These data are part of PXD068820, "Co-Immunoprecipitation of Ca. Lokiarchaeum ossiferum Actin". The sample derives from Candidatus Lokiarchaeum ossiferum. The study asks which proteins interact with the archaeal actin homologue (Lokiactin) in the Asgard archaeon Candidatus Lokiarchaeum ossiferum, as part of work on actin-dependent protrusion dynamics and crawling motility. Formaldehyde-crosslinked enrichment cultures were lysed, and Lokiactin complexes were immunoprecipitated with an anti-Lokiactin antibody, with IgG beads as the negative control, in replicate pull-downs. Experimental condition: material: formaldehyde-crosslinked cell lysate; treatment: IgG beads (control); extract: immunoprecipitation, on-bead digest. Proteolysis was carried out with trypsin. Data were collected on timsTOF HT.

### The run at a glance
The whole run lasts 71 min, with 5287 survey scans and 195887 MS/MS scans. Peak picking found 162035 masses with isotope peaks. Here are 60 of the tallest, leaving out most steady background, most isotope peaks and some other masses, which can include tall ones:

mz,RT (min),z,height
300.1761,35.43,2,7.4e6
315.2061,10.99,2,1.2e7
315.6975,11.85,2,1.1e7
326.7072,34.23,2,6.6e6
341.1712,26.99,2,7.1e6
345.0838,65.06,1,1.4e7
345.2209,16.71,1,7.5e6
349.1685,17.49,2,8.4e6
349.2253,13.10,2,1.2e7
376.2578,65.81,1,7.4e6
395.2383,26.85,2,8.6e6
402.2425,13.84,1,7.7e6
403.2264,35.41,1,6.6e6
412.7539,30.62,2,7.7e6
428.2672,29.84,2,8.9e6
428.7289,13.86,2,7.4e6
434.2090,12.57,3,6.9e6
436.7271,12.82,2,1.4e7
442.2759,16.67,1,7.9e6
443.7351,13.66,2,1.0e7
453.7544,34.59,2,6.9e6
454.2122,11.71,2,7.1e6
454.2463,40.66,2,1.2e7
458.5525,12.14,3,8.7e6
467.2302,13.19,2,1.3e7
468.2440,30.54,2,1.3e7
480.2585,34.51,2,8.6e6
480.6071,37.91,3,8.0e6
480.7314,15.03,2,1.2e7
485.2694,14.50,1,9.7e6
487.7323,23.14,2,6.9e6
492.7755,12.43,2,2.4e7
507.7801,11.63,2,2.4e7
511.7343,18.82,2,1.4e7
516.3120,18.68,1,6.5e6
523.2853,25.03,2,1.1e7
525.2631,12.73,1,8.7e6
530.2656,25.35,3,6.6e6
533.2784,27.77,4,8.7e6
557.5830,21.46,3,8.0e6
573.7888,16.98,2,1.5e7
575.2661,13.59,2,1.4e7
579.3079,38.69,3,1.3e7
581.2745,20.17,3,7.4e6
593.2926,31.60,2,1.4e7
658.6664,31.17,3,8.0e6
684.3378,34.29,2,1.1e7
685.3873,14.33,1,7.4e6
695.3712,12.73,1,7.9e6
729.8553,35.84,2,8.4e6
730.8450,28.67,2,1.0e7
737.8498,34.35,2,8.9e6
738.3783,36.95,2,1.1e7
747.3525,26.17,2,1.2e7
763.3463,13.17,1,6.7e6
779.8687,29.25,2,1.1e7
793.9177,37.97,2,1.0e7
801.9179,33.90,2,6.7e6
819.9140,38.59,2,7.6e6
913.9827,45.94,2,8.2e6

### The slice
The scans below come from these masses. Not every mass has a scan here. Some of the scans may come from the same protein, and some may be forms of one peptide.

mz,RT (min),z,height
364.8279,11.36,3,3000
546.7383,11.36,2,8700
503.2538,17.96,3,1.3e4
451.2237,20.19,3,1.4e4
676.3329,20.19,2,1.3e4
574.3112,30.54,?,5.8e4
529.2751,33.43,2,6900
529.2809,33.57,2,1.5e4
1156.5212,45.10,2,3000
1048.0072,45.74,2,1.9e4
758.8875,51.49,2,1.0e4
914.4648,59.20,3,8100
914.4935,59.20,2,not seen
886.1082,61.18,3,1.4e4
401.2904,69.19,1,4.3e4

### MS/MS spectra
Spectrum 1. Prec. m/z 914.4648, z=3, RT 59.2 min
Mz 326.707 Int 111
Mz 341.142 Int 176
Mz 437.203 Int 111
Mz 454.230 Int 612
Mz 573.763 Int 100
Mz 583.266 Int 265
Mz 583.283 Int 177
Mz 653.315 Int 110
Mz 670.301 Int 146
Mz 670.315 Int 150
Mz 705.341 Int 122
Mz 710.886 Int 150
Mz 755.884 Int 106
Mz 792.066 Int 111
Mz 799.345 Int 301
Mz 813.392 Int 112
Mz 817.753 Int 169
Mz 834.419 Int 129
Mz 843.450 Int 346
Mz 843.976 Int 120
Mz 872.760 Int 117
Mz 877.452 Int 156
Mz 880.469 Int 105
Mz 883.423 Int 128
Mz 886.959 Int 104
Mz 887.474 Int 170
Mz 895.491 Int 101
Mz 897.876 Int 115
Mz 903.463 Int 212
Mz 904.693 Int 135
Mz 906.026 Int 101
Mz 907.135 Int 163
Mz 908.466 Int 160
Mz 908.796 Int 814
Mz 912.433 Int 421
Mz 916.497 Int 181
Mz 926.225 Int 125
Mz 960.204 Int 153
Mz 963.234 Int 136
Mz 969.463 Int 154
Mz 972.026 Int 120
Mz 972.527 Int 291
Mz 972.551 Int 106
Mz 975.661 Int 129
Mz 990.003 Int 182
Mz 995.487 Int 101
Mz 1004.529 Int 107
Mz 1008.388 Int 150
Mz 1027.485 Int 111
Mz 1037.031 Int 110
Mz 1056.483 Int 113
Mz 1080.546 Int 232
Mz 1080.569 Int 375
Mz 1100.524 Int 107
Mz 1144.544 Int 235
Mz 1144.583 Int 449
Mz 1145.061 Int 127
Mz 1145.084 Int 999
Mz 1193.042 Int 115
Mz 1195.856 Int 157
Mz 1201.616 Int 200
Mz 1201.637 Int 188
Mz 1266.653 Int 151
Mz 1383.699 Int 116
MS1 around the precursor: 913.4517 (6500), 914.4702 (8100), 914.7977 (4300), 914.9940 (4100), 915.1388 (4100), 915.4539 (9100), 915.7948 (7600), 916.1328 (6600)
Labelled peaks: y15^2 (843.450) | y16^2 (886.959) | y18^2 (972.026) | y21^2 (1144.583) | b3 (341.142) | b4 (454.230) | b5 (583.266) | b6 (670.301) | b7 (799.345) | b8 (912.433) | b9 (969.463) | b10 (1056.483) | b4-NH3 (437.203) | precursor-H2O^3 (908.466) | precursor-NH3^3 (908.796) | y21^2 13C (1145.084)
Interpretation: NPEIESELGSGPFINIDALDRDAIR
P(correct): 90%
From: GDP-L-fucose synthase (NEF87_000166, A0ABY6HKD3)

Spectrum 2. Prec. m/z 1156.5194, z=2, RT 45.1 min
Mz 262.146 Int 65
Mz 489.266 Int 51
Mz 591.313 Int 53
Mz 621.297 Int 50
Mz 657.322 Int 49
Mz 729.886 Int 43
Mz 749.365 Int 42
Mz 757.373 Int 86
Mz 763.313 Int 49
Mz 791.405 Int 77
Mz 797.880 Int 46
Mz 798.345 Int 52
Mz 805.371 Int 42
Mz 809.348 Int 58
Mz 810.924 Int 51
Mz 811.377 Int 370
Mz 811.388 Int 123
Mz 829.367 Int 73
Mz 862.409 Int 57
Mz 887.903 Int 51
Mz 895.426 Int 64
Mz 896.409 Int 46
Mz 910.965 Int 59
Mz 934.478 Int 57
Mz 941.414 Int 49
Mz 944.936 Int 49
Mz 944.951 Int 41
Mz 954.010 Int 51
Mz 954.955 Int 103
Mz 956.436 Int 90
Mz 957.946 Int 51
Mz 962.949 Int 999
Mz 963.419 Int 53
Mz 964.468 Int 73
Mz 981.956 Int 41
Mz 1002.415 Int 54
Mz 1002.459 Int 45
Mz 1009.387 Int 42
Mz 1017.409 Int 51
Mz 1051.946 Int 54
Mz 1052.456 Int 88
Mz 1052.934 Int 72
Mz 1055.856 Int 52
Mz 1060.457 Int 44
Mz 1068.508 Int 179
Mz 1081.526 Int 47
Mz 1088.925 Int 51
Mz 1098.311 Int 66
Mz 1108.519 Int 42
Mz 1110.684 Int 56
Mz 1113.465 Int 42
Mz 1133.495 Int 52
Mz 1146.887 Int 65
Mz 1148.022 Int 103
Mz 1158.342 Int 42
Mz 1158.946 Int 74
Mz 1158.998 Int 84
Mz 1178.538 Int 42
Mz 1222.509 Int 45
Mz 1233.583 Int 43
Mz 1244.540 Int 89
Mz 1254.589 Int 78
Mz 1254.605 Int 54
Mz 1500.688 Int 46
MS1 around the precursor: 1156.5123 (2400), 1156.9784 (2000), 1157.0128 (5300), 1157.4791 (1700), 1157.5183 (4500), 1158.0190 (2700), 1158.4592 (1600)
Labelled peaks: y6 (757.373) | y9 (1068.508) | b8 (829.367) | b12 (1244.540) | precursor-NH3^2 (1148.022)
Interpretation: LADADDDITEANPDVTGNYFR
P(correct): 60%
From: NADH:ubiquinone oxidoreductase-like 20kDa subunit domain-containing protein (NEF87_002001, A0ABY6HQC3), if the peptide is right

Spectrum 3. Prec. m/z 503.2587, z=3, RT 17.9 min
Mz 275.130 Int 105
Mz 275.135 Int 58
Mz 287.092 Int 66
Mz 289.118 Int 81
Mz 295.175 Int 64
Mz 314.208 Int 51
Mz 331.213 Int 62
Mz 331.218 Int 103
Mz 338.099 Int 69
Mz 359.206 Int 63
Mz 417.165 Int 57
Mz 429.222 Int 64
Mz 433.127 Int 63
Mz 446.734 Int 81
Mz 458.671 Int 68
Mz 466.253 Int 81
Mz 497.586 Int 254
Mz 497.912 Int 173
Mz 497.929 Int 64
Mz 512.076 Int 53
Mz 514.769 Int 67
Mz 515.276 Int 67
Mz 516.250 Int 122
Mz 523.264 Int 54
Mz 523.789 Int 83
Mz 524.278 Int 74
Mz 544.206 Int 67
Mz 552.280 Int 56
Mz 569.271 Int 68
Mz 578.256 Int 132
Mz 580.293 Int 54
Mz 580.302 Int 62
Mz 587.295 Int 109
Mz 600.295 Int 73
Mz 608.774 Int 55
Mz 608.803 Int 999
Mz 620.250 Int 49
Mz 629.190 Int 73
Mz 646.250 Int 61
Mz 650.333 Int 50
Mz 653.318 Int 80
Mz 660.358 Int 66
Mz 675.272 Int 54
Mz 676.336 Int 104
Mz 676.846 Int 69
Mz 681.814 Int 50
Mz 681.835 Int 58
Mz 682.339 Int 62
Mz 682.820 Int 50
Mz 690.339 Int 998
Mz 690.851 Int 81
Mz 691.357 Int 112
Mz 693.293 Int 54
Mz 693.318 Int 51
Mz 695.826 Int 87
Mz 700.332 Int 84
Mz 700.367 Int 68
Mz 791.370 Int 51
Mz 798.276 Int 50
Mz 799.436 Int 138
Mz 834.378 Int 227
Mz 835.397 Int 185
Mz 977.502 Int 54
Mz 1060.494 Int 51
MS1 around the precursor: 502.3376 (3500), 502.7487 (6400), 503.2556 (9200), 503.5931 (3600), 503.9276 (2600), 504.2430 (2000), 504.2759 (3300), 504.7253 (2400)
Labelled peaks: y2 (331.218) | y6^2 (359.206) | y9^2 (523.264) | y10^2 (580.293) | y11^2 (608.803) | y12^2 (690.339) | b5 (578.256) | b7 (791.370) | y3-NH3 (429.222) | y4-H2O (515.276) | y4-NH3 (516.250) | y5-NH3 (587.295) | y6-NH3 (700.367) | y7-NH3 (799.436) | y9-NH3^2 (514.769) | y11-NH3^2 (600.295) | y12-NH3^2 (681.814) | b2-NH3 (275.135) | b6-NH3 (675.272) | precursor-NH3^3 (497.586)
Interpretation: KYGNDNVIASDRR
P(correct): 99%
From: GDP-L-fucose synthase (NEF87_000166, A0ABY6HKD3)

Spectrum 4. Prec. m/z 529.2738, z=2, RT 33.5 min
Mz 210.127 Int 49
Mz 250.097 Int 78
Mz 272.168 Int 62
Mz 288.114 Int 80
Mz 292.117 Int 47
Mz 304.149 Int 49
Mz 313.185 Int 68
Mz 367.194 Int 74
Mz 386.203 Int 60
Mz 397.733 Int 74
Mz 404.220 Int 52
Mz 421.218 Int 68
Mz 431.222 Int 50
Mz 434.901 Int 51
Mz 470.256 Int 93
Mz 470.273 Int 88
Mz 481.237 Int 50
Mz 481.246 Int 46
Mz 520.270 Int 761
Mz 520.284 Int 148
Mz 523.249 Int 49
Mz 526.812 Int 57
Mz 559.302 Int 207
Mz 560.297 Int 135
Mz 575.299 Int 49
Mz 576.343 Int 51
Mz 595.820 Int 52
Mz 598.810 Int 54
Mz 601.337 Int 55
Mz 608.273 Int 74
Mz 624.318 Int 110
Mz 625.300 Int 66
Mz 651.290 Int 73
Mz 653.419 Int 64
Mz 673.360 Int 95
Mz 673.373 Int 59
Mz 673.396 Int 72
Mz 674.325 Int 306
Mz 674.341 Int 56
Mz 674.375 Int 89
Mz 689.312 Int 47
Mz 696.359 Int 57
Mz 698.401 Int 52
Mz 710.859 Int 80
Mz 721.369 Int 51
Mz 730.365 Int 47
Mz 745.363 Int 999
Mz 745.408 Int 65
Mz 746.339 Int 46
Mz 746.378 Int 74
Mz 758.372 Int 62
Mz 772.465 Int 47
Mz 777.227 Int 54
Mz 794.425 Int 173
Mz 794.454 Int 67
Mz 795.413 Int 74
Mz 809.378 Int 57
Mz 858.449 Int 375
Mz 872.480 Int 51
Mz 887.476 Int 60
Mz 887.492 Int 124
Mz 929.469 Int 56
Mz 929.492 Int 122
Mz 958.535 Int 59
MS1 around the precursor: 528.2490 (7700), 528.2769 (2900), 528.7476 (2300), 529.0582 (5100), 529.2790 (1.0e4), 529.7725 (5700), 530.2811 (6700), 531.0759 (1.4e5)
Labelled peaks: y2 (272.168) | y4 (559.302) | y5 (674.325) | y6 (745.363) | y7 (858.449) | y8 (929.492) | b3 (313.185) | y7-NH3^2 (421.218) | b4-NH3 (367.194) | b5-H2O (481.237) | precursor-H2O^2 (520.270)
Interpretation: QAIADTWPR
P(correct): 99%
From: GDP-L-fucose synthase (NEF87_000166, A0ABY6HKD3)

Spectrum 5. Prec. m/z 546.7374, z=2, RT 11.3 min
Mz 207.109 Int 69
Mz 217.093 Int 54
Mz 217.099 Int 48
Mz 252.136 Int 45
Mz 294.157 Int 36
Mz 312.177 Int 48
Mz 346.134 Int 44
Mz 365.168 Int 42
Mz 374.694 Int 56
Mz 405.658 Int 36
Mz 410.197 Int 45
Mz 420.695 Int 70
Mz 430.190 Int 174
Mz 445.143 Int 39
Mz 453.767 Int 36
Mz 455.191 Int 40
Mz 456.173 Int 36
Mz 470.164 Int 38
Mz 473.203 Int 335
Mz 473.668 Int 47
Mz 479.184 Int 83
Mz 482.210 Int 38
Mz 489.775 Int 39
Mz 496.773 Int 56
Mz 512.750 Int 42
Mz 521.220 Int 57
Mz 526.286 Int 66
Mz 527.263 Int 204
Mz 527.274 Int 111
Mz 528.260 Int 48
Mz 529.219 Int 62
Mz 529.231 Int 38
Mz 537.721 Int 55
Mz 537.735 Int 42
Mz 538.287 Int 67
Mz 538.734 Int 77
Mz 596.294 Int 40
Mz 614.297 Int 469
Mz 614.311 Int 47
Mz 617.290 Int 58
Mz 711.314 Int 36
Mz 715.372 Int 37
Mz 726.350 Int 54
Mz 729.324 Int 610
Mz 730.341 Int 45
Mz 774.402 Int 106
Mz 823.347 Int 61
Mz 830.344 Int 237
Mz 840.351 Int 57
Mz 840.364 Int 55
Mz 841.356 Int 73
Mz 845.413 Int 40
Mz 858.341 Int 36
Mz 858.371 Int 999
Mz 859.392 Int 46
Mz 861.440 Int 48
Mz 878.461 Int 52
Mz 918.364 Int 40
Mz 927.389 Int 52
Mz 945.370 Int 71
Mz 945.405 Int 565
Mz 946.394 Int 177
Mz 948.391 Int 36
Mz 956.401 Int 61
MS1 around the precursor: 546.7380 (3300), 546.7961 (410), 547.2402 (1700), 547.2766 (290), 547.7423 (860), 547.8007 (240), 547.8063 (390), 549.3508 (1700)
Labelled peaks: y2 (312.177) | y4 (527.263) | y5 (614.297) | y6 (729.324) | y6^2 (365.168) | y7 (858.371) | y8 (945.405) | y8^2 (473.203) | b4 (479.184) | b8 (918.364) | y5-H2O (596.294) | y6-H2O (711.314) | y7-H2O (840.364) | y7-NH3 (841.356) | y8-H2O (927.389) | b2-H2O (217.099) | b3-H2O (346.134) | a2 (207.109) | precursor-H2O^2 (537.735)
Interpretation: FSEDSSQHR
P(correct): 99%
From: VWFA domain-containing protein (NEF87_004999, A0ABY6HYV6)

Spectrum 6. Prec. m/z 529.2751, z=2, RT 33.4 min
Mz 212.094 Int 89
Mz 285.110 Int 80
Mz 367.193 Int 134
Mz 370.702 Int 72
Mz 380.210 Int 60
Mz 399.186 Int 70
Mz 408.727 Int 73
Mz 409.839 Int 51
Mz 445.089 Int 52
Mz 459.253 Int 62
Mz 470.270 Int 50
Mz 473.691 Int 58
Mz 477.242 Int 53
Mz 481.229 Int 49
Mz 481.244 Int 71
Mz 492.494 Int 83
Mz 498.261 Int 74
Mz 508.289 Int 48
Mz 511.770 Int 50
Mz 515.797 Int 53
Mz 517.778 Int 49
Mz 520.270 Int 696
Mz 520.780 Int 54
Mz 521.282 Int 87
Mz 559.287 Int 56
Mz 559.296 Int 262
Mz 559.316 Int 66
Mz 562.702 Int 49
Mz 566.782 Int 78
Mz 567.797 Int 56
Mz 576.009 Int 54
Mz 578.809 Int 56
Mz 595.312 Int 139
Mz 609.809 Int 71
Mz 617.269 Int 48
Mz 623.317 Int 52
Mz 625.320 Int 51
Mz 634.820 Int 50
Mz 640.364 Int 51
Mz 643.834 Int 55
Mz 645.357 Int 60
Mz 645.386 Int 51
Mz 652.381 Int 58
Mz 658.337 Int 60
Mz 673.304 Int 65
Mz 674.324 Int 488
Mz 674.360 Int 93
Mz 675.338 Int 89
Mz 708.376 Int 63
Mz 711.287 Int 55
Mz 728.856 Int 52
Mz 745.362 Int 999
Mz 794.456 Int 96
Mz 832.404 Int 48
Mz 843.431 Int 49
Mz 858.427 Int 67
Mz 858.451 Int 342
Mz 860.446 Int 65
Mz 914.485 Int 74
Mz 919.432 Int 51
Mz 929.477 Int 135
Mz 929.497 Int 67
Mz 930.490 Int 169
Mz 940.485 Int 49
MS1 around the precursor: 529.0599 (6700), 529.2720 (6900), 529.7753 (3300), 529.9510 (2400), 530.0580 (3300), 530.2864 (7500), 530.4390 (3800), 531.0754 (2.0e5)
The same precursor as scan 4 and at about the same time. Shared peaks include that scan's y4, y5, y6, y7 and y8.
Labelled peaks: y4 (559.296) | y5 (674.324) | y6 (745.362) | y7 (858.451) | y8 (929.477) | b4-NH3 (367.193) | b5-H2O (481.244) | precursor-H2O^2 (520.270)
Interpretation: QAIADTWPR
P(correct): 99%
From: GDP-L-fucose synthase (NEF87_000166, A0ABY6HKD3)

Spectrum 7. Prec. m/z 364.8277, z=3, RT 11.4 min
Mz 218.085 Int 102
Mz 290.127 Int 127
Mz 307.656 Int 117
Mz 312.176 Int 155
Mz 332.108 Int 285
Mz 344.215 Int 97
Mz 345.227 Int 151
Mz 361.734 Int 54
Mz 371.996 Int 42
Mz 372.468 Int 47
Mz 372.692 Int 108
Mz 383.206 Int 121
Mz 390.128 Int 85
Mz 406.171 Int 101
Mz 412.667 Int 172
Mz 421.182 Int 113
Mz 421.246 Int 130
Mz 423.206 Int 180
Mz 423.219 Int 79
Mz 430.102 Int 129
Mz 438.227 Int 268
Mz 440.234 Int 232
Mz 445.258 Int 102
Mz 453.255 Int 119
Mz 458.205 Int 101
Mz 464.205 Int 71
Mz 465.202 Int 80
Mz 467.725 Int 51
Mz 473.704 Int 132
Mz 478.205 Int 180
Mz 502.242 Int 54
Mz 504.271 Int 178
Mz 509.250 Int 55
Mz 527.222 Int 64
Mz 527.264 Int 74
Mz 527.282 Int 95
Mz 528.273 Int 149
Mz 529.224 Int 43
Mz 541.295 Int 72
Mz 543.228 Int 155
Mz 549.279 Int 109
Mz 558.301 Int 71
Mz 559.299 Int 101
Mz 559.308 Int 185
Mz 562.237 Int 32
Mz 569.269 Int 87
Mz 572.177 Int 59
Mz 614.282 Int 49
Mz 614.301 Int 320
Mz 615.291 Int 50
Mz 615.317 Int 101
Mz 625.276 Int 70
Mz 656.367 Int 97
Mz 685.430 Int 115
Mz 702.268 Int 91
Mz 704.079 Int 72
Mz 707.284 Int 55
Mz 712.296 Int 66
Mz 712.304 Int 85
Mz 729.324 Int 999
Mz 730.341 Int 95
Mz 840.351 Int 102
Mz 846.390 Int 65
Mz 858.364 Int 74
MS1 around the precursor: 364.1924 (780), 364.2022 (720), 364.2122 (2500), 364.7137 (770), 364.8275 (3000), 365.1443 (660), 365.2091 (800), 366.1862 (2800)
The same neutral mass as scan 5, at another charge and at about the same time. The peaks in common include that scan's y2, y4, y5, y6 and y7.
Labelled peaks: y2 (312.176) | y3 (440.234) | y4 (527.264) | y5 (614.301) | y5^2 (307.656) | y6 (729.324) | y7 (858.364) | y3-NH3 (423.206) | y4-H2O (509.250) | y6-NH3 (712.304) | y7-H2O (840.351) | int(SED) (332.108)
Interpretation: FSEDSSQHR
P(correct): 99%
From: VWFA domain-containing protein (NEF87_004999, A0ABY6HYV6)

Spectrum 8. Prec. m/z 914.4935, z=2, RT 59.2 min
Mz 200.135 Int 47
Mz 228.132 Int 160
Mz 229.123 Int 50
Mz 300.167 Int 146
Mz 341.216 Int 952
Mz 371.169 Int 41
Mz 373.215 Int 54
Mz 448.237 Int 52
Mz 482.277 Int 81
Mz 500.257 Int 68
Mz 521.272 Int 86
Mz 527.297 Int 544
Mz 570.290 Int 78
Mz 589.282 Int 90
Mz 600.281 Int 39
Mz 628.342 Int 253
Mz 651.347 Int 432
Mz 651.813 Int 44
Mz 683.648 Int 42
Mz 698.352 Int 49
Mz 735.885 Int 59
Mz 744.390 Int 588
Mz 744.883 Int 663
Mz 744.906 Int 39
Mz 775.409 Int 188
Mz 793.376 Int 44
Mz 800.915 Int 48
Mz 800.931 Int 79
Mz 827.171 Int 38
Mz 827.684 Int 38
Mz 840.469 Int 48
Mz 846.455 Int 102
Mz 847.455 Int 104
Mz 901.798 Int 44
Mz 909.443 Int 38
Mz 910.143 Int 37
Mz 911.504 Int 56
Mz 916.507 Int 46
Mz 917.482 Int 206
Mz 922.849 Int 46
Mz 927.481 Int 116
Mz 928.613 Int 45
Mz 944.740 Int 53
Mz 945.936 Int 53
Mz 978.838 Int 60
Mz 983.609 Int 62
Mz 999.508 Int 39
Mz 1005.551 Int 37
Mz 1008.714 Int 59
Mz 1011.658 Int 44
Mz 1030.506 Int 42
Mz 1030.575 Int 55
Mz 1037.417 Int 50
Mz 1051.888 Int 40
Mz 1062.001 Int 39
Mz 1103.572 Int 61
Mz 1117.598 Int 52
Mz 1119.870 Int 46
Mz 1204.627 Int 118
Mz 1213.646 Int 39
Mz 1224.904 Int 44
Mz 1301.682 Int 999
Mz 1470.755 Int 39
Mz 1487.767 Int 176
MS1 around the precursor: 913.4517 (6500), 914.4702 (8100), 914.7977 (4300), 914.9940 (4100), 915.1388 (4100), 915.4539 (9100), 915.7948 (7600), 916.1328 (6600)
Labelled peaks: y3 (373.215) | y6 (628.342) | y7 (775.409) | y8 (846.455) | y9 (917.482) | y10 (1030.575) | y11 (1117.598) | y12 (1204.627) | y13 (1301.682) | y13^2 (651.347) | y14 (1487.767) | y14^2 (744.390) | y15^2 (800.931) | b2 (228.132) | b3 (341.216) | b4 (527.297) | b8 (911.504) | y14-NH3 (1470.755) | y14-NH3^2 (735.885) | int(WPS) (371.169) | y8 13C (847.455)
Interpretation: NIIWPSSIAAFGPTTPR
P(correct): 99%
From: GDP-L-fucose synthase (NEF87_000166, A0ABY6HKD3)

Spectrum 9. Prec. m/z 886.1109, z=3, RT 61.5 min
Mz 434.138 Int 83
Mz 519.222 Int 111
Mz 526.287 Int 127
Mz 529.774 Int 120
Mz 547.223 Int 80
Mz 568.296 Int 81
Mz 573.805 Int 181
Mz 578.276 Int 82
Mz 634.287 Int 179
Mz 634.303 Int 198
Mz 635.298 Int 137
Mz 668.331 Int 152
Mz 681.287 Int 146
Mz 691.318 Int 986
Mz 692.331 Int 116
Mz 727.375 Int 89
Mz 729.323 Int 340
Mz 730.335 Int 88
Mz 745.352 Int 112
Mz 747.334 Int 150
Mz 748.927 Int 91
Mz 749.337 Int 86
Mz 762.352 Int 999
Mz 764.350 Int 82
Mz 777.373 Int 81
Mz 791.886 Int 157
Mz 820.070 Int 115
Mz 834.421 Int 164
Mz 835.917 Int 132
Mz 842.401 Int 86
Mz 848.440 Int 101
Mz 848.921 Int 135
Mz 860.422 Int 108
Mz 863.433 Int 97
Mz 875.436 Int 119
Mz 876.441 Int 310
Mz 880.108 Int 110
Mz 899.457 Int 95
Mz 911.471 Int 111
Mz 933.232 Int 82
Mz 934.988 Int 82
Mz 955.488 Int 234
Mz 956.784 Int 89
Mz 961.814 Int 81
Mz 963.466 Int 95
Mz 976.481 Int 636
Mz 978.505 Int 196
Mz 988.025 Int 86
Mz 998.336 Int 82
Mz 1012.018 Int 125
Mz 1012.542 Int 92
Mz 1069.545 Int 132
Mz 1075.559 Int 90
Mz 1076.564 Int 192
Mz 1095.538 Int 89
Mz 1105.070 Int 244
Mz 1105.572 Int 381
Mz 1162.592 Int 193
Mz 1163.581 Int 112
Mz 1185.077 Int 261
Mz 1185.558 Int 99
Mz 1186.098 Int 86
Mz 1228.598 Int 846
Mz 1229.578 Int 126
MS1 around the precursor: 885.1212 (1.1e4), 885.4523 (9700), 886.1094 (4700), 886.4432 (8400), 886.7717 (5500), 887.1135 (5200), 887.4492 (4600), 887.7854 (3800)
Labelled peaks: y9 (834.421) | y10 (963.466) | y23^2 (1162.592) | b7 (764.350) | b7-NH3 (747.334) | b8-NH3 (860.422) | precursor-NH3^3 (880.108)
Interpretation: Q[Deamidated]MALFATLMGNIEVATEATGKGGTDK as its M+1 isotope
P(correct): 45%
Could also be: QMALFATLMGNIEVATEATGKGGTDK as its M+2 isotope - 10%
Deamidation and a 13C precursor both add about 1 Da.
From: NADH:ubiquinone oxidoreductase-like 20kDa subunit domain-containing protein (NEF87_002001, A0ABY6HQC3), if the peptide is right

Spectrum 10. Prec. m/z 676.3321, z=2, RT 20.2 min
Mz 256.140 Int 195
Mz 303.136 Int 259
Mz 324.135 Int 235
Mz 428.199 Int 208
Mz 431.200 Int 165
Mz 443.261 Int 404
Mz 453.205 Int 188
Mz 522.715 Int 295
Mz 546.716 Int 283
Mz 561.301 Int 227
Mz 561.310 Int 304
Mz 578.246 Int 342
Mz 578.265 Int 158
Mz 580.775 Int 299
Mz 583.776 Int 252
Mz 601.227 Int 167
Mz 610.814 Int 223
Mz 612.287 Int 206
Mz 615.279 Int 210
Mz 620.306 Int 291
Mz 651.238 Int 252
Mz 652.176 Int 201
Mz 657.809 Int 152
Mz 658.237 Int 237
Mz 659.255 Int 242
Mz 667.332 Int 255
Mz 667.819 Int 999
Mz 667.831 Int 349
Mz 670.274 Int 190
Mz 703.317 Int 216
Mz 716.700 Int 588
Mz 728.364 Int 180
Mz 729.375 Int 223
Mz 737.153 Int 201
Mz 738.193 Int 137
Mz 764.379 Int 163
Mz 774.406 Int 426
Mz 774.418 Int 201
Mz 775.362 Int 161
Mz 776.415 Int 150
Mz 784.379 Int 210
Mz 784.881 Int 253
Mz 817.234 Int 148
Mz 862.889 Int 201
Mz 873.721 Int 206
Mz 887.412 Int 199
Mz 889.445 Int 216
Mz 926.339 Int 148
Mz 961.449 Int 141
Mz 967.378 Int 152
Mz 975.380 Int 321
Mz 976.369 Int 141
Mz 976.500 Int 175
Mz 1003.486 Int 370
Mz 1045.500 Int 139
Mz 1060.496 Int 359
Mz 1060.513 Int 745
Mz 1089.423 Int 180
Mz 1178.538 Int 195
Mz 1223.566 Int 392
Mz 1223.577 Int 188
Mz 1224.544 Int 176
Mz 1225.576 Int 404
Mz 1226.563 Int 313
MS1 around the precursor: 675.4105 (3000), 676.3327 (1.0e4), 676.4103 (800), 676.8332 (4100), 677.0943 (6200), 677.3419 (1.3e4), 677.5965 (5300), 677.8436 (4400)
Labelled peaks: y5 (561.301) | y7 (774.406) | y8 (889.445) | y9 (1003.486) | y10 (1060.496) | y11 (1223.566) | y11^2 (612.287) | b5 (578.265) | b8-NH3 (887.412) | b10-NH3 (1045.500) | b11-NH3^2 (580.775) | precursor-H2O^2 (667.332) | precursor-NH3^2 (667.819) | precursor-H2O^2 13C (667.831)
Interpretation: KYGNDNVIASDR
P(correct): 99%
From: GDP-L-fucose synthase (NEF87_000166, A0ABY6HKD3)

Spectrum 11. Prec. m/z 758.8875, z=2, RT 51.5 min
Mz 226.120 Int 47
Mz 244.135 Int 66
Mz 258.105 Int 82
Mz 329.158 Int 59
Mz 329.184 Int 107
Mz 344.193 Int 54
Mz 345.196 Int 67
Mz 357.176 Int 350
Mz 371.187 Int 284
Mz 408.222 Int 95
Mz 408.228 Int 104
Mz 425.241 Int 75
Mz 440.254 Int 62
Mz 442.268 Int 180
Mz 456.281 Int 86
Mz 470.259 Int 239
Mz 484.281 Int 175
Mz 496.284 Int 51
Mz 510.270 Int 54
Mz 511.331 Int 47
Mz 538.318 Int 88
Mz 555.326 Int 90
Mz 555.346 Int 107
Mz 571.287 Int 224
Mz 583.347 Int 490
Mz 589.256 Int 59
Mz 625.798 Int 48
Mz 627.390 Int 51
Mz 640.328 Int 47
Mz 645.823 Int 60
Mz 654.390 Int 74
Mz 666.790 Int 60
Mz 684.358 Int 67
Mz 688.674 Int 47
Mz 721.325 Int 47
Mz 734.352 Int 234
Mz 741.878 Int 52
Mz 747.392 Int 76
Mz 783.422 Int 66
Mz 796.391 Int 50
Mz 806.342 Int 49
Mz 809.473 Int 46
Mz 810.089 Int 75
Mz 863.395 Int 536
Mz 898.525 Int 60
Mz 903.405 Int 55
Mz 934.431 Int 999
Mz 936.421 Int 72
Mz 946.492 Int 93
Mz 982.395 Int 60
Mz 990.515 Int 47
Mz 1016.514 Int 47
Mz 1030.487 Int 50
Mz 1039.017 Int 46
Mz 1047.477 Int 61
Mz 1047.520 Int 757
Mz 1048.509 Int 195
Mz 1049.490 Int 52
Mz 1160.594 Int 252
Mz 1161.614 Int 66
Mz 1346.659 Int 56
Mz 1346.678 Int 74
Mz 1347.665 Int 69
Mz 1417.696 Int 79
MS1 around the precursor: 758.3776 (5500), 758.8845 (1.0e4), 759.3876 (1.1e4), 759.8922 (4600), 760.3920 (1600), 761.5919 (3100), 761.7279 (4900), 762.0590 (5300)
Labelled peaks: y3 (408.222) | y4 (571.287) | y5 (734.352) | y6 (863.395) | y7 (934.431) | y8 (1047.520) | y9 (1160.594) | y11 (1346.659) | y12 (1417.696) | b4 (357.176) | b5 (470.259) | b6 (583.347) | b7 (654.390) | b8 (783.422) | b9 (946.492) | y8-NH3 (1030.487) | a4 (329.184) | a5 (442.268) | a6 (555.346) | y11 13C (1347.665)
Interpretation: VAGELLAEYYFNK
P(correct): 99%
From: GDP-L-fucose synthase (NEF87_000166, A0ABY6HKD3)

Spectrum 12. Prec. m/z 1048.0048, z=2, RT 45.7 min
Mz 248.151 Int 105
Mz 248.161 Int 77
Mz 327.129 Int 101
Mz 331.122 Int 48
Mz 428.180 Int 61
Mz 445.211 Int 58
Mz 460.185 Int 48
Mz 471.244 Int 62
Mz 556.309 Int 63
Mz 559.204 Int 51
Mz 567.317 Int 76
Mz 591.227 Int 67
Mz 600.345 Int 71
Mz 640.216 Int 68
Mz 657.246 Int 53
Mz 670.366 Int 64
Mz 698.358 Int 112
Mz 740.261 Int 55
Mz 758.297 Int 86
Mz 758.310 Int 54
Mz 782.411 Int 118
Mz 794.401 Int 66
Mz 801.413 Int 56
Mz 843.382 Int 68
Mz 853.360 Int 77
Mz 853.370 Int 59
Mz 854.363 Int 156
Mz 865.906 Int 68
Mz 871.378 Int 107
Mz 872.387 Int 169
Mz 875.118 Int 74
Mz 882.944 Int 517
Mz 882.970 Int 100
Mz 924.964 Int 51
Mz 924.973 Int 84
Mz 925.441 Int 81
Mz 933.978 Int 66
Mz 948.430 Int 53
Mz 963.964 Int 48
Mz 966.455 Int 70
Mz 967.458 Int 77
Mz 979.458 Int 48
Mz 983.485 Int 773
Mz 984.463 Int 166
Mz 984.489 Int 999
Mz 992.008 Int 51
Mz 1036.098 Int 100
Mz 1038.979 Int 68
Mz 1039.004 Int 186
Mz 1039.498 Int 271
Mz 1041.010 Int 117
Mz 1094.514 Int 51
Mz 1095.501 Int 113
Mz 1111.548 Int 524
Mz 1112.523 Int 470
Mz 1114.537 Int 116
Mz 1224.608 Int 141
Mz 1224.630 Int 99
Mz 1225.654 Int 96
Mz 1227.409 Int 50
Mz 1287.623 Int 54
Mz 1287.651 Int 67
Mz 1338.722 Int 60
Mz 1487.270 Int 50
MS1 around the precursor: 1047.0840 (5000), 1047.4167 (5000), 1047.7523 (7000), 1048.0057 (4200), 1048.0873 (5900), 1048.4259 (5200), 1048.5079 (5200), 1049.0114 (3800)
Labelled peaks: y2 (248.161) | y5 (567.317) | y6 (698.358) | y9 (983.485) | y10 (1111.548) | y11 (1224.630) | y16^2 (882.944) | b3 (331.122) | b4 (428.180) | b6 (657.246) | b7 (758.297) | b8 (871.378) | b9 (984.463) | b10 (1112.523) | y17-NH3^2 (924.964) | b6-NH3 (640.216) | b8-H2O (853.370) | b8-NH3 (854.363) | b9-H2O (966.455) | b10-H2O (1094.514) | b10-NH3 (1095.501) | a8 (843.382) | precursor-H2O^2 (1039.004) | precursor-NH3^2 (1039.498) | int(PND) (327.129) | b9-H2O 13C (967.458)
Interpretation: DNTPNDTILQPSTMYGVTK
P(correct): 99%
From: GDP-L-fucose synthase (NEF87_000166, A0ABY6HKD3)

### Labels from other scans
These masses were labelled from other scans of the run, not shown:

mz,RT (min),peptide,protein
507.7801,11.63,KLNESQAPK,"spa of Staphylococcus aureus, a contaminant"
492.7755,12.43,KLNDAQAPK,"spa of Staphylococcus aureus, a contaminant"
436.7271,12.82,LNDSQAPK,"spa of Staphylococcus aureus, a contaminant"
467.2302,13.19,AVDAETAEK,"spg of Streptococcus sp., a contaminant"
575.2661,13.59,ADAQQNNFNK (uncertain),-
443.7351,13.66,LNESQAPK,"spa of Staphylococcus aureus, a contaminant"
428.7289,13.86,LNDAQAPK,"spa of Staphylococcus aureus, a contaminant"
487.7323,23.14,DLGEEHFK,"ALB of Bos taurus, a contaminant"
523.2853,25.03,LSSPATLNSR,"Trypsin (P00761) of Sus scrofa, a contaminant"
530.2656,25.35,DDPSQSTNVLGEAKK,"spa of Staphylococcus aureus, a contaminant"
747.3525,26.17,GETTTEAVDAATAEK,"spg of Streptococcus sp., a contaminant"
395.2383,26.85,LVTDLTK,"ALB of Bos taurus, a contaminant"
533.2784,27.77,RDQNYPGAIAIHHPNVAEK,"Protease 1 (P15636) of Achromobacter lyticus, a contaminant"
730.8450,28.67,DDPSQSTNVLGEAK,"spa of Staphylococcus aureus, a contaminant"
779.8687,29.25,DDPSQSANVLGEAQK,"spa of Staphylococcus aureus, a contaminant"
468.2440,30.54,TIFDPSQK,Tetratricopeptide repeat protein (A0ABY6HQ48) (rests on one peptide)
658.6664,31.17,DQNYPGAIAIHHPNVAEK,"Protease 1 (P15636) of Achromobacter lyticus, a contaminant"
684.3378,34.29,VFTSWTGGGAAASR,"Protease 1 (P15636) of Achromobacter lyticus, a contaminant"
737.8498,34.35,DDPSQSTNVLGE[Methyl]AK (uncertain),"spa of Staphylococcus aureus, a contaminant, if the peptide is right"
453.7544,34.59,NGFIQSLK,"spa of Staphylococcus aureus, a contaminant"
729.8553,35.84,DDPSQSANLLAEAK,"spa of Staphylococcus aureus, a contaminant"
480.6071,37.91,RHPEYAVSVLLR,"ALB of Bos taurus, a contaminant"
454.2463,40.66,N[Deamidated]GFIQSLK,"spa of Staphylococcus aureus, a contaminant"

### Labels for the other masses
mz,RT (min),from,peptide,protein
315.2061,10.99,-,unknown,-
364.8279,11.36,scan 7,FSEDSSQHR,VWFA domain-containing protein (A0ABY6HYV6)
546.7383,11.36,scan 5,FSEDSSQHR,VWFA domain-containing protein (A0ABY6HYV6)
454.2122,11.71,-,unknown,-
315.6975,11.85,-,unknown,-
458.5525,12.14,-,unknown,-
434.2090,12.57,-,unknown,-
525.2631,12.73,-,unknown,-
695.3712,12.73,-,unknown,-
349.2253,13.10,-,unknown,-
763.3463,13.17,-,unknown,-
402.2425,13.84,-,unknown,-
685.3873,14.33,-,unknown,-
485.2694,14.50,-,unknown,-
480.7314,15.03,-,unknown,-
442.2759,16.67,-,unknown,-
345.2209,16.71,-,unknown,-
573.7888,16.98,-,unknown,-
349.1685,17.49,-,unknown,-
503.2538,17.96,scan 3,KYGNDNVIASDRR,GDP-L-fucose synthase (A0ABY6HKD3)
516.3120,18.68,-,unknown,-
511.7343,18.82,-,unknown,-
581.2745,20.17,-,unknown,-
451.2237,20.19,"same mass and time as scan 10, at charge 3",KYGNDNVIASDR,GDP-L-fucose synthase (A0ABY6HKD3)
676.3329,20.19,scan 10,KYGNDNVIASDR,GDP-L-fucose synthase (A0ABY6HKD3)
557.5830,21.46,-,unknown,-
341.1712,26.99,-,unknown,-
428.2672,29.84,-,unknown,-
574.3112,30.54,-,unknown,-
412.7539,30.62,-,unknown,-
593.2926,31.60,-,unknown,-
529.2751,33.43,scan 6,QAIADTWPR,GDP-L-fucose synthase (A0ABY6HKD3)
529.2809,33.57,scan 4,QAIADTWPR,GDP-L-fucose synthase (A0ABY6HKD3)
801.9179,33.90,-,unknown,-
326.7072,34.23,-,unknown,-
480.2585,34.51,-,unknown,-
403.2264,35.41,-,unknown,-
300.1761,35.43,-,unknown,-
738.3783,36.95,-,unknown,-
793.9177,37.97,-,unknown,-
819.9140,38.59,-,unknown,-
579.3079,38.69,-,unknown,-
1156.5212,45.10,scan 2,LADADDDITEANPDVTGNYFR (uncertain),"NADH:ubiquinone oxidoreductase-like 20kDa subunit domain-containing protein (A0ABY6HQC3), if the peptide is right"
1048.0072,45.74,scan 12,DNTPNDTILQPSTMYGVTK,GDP-L-fucose synthase (A0ABY6HKD3)
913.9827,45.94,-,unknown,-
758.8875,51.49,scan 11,VAGELLAEYYFNK,GDP-L-fucose synthase (A0ABY6HKD3)
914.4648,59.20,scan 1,NPEIESELGSGPFINIDALDRDAIR,GDP-L-fucose synthase (A0ABY6HKD3)
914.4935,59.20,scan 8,NIIWPSSIAAFGPTTPR,GDP-L-fucose synthase (A0ABY6HKD3)
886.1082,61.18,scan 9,Q[Deamidated]MALFATLMGNIEVATEATGKGGTDK as its M+1 isotope (only a guess),"NADH:ubiquinone oxidoreductase-like 20kDa subunit domain-containing protein (A0ABY6HQC3), if the peptide is right"
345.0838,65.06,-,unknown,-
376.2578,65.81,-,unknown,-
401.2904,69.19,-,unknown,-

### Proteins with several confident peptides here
- Scans 1, 3, 4, 6, 8, 10, 11 and 12: 7 peptides of GDP-L-fucose synthase (NEF87_000166, A0ABY6HKD3). These scans cover residues 24-61, 112-160 and 272-280 of its 316 residues.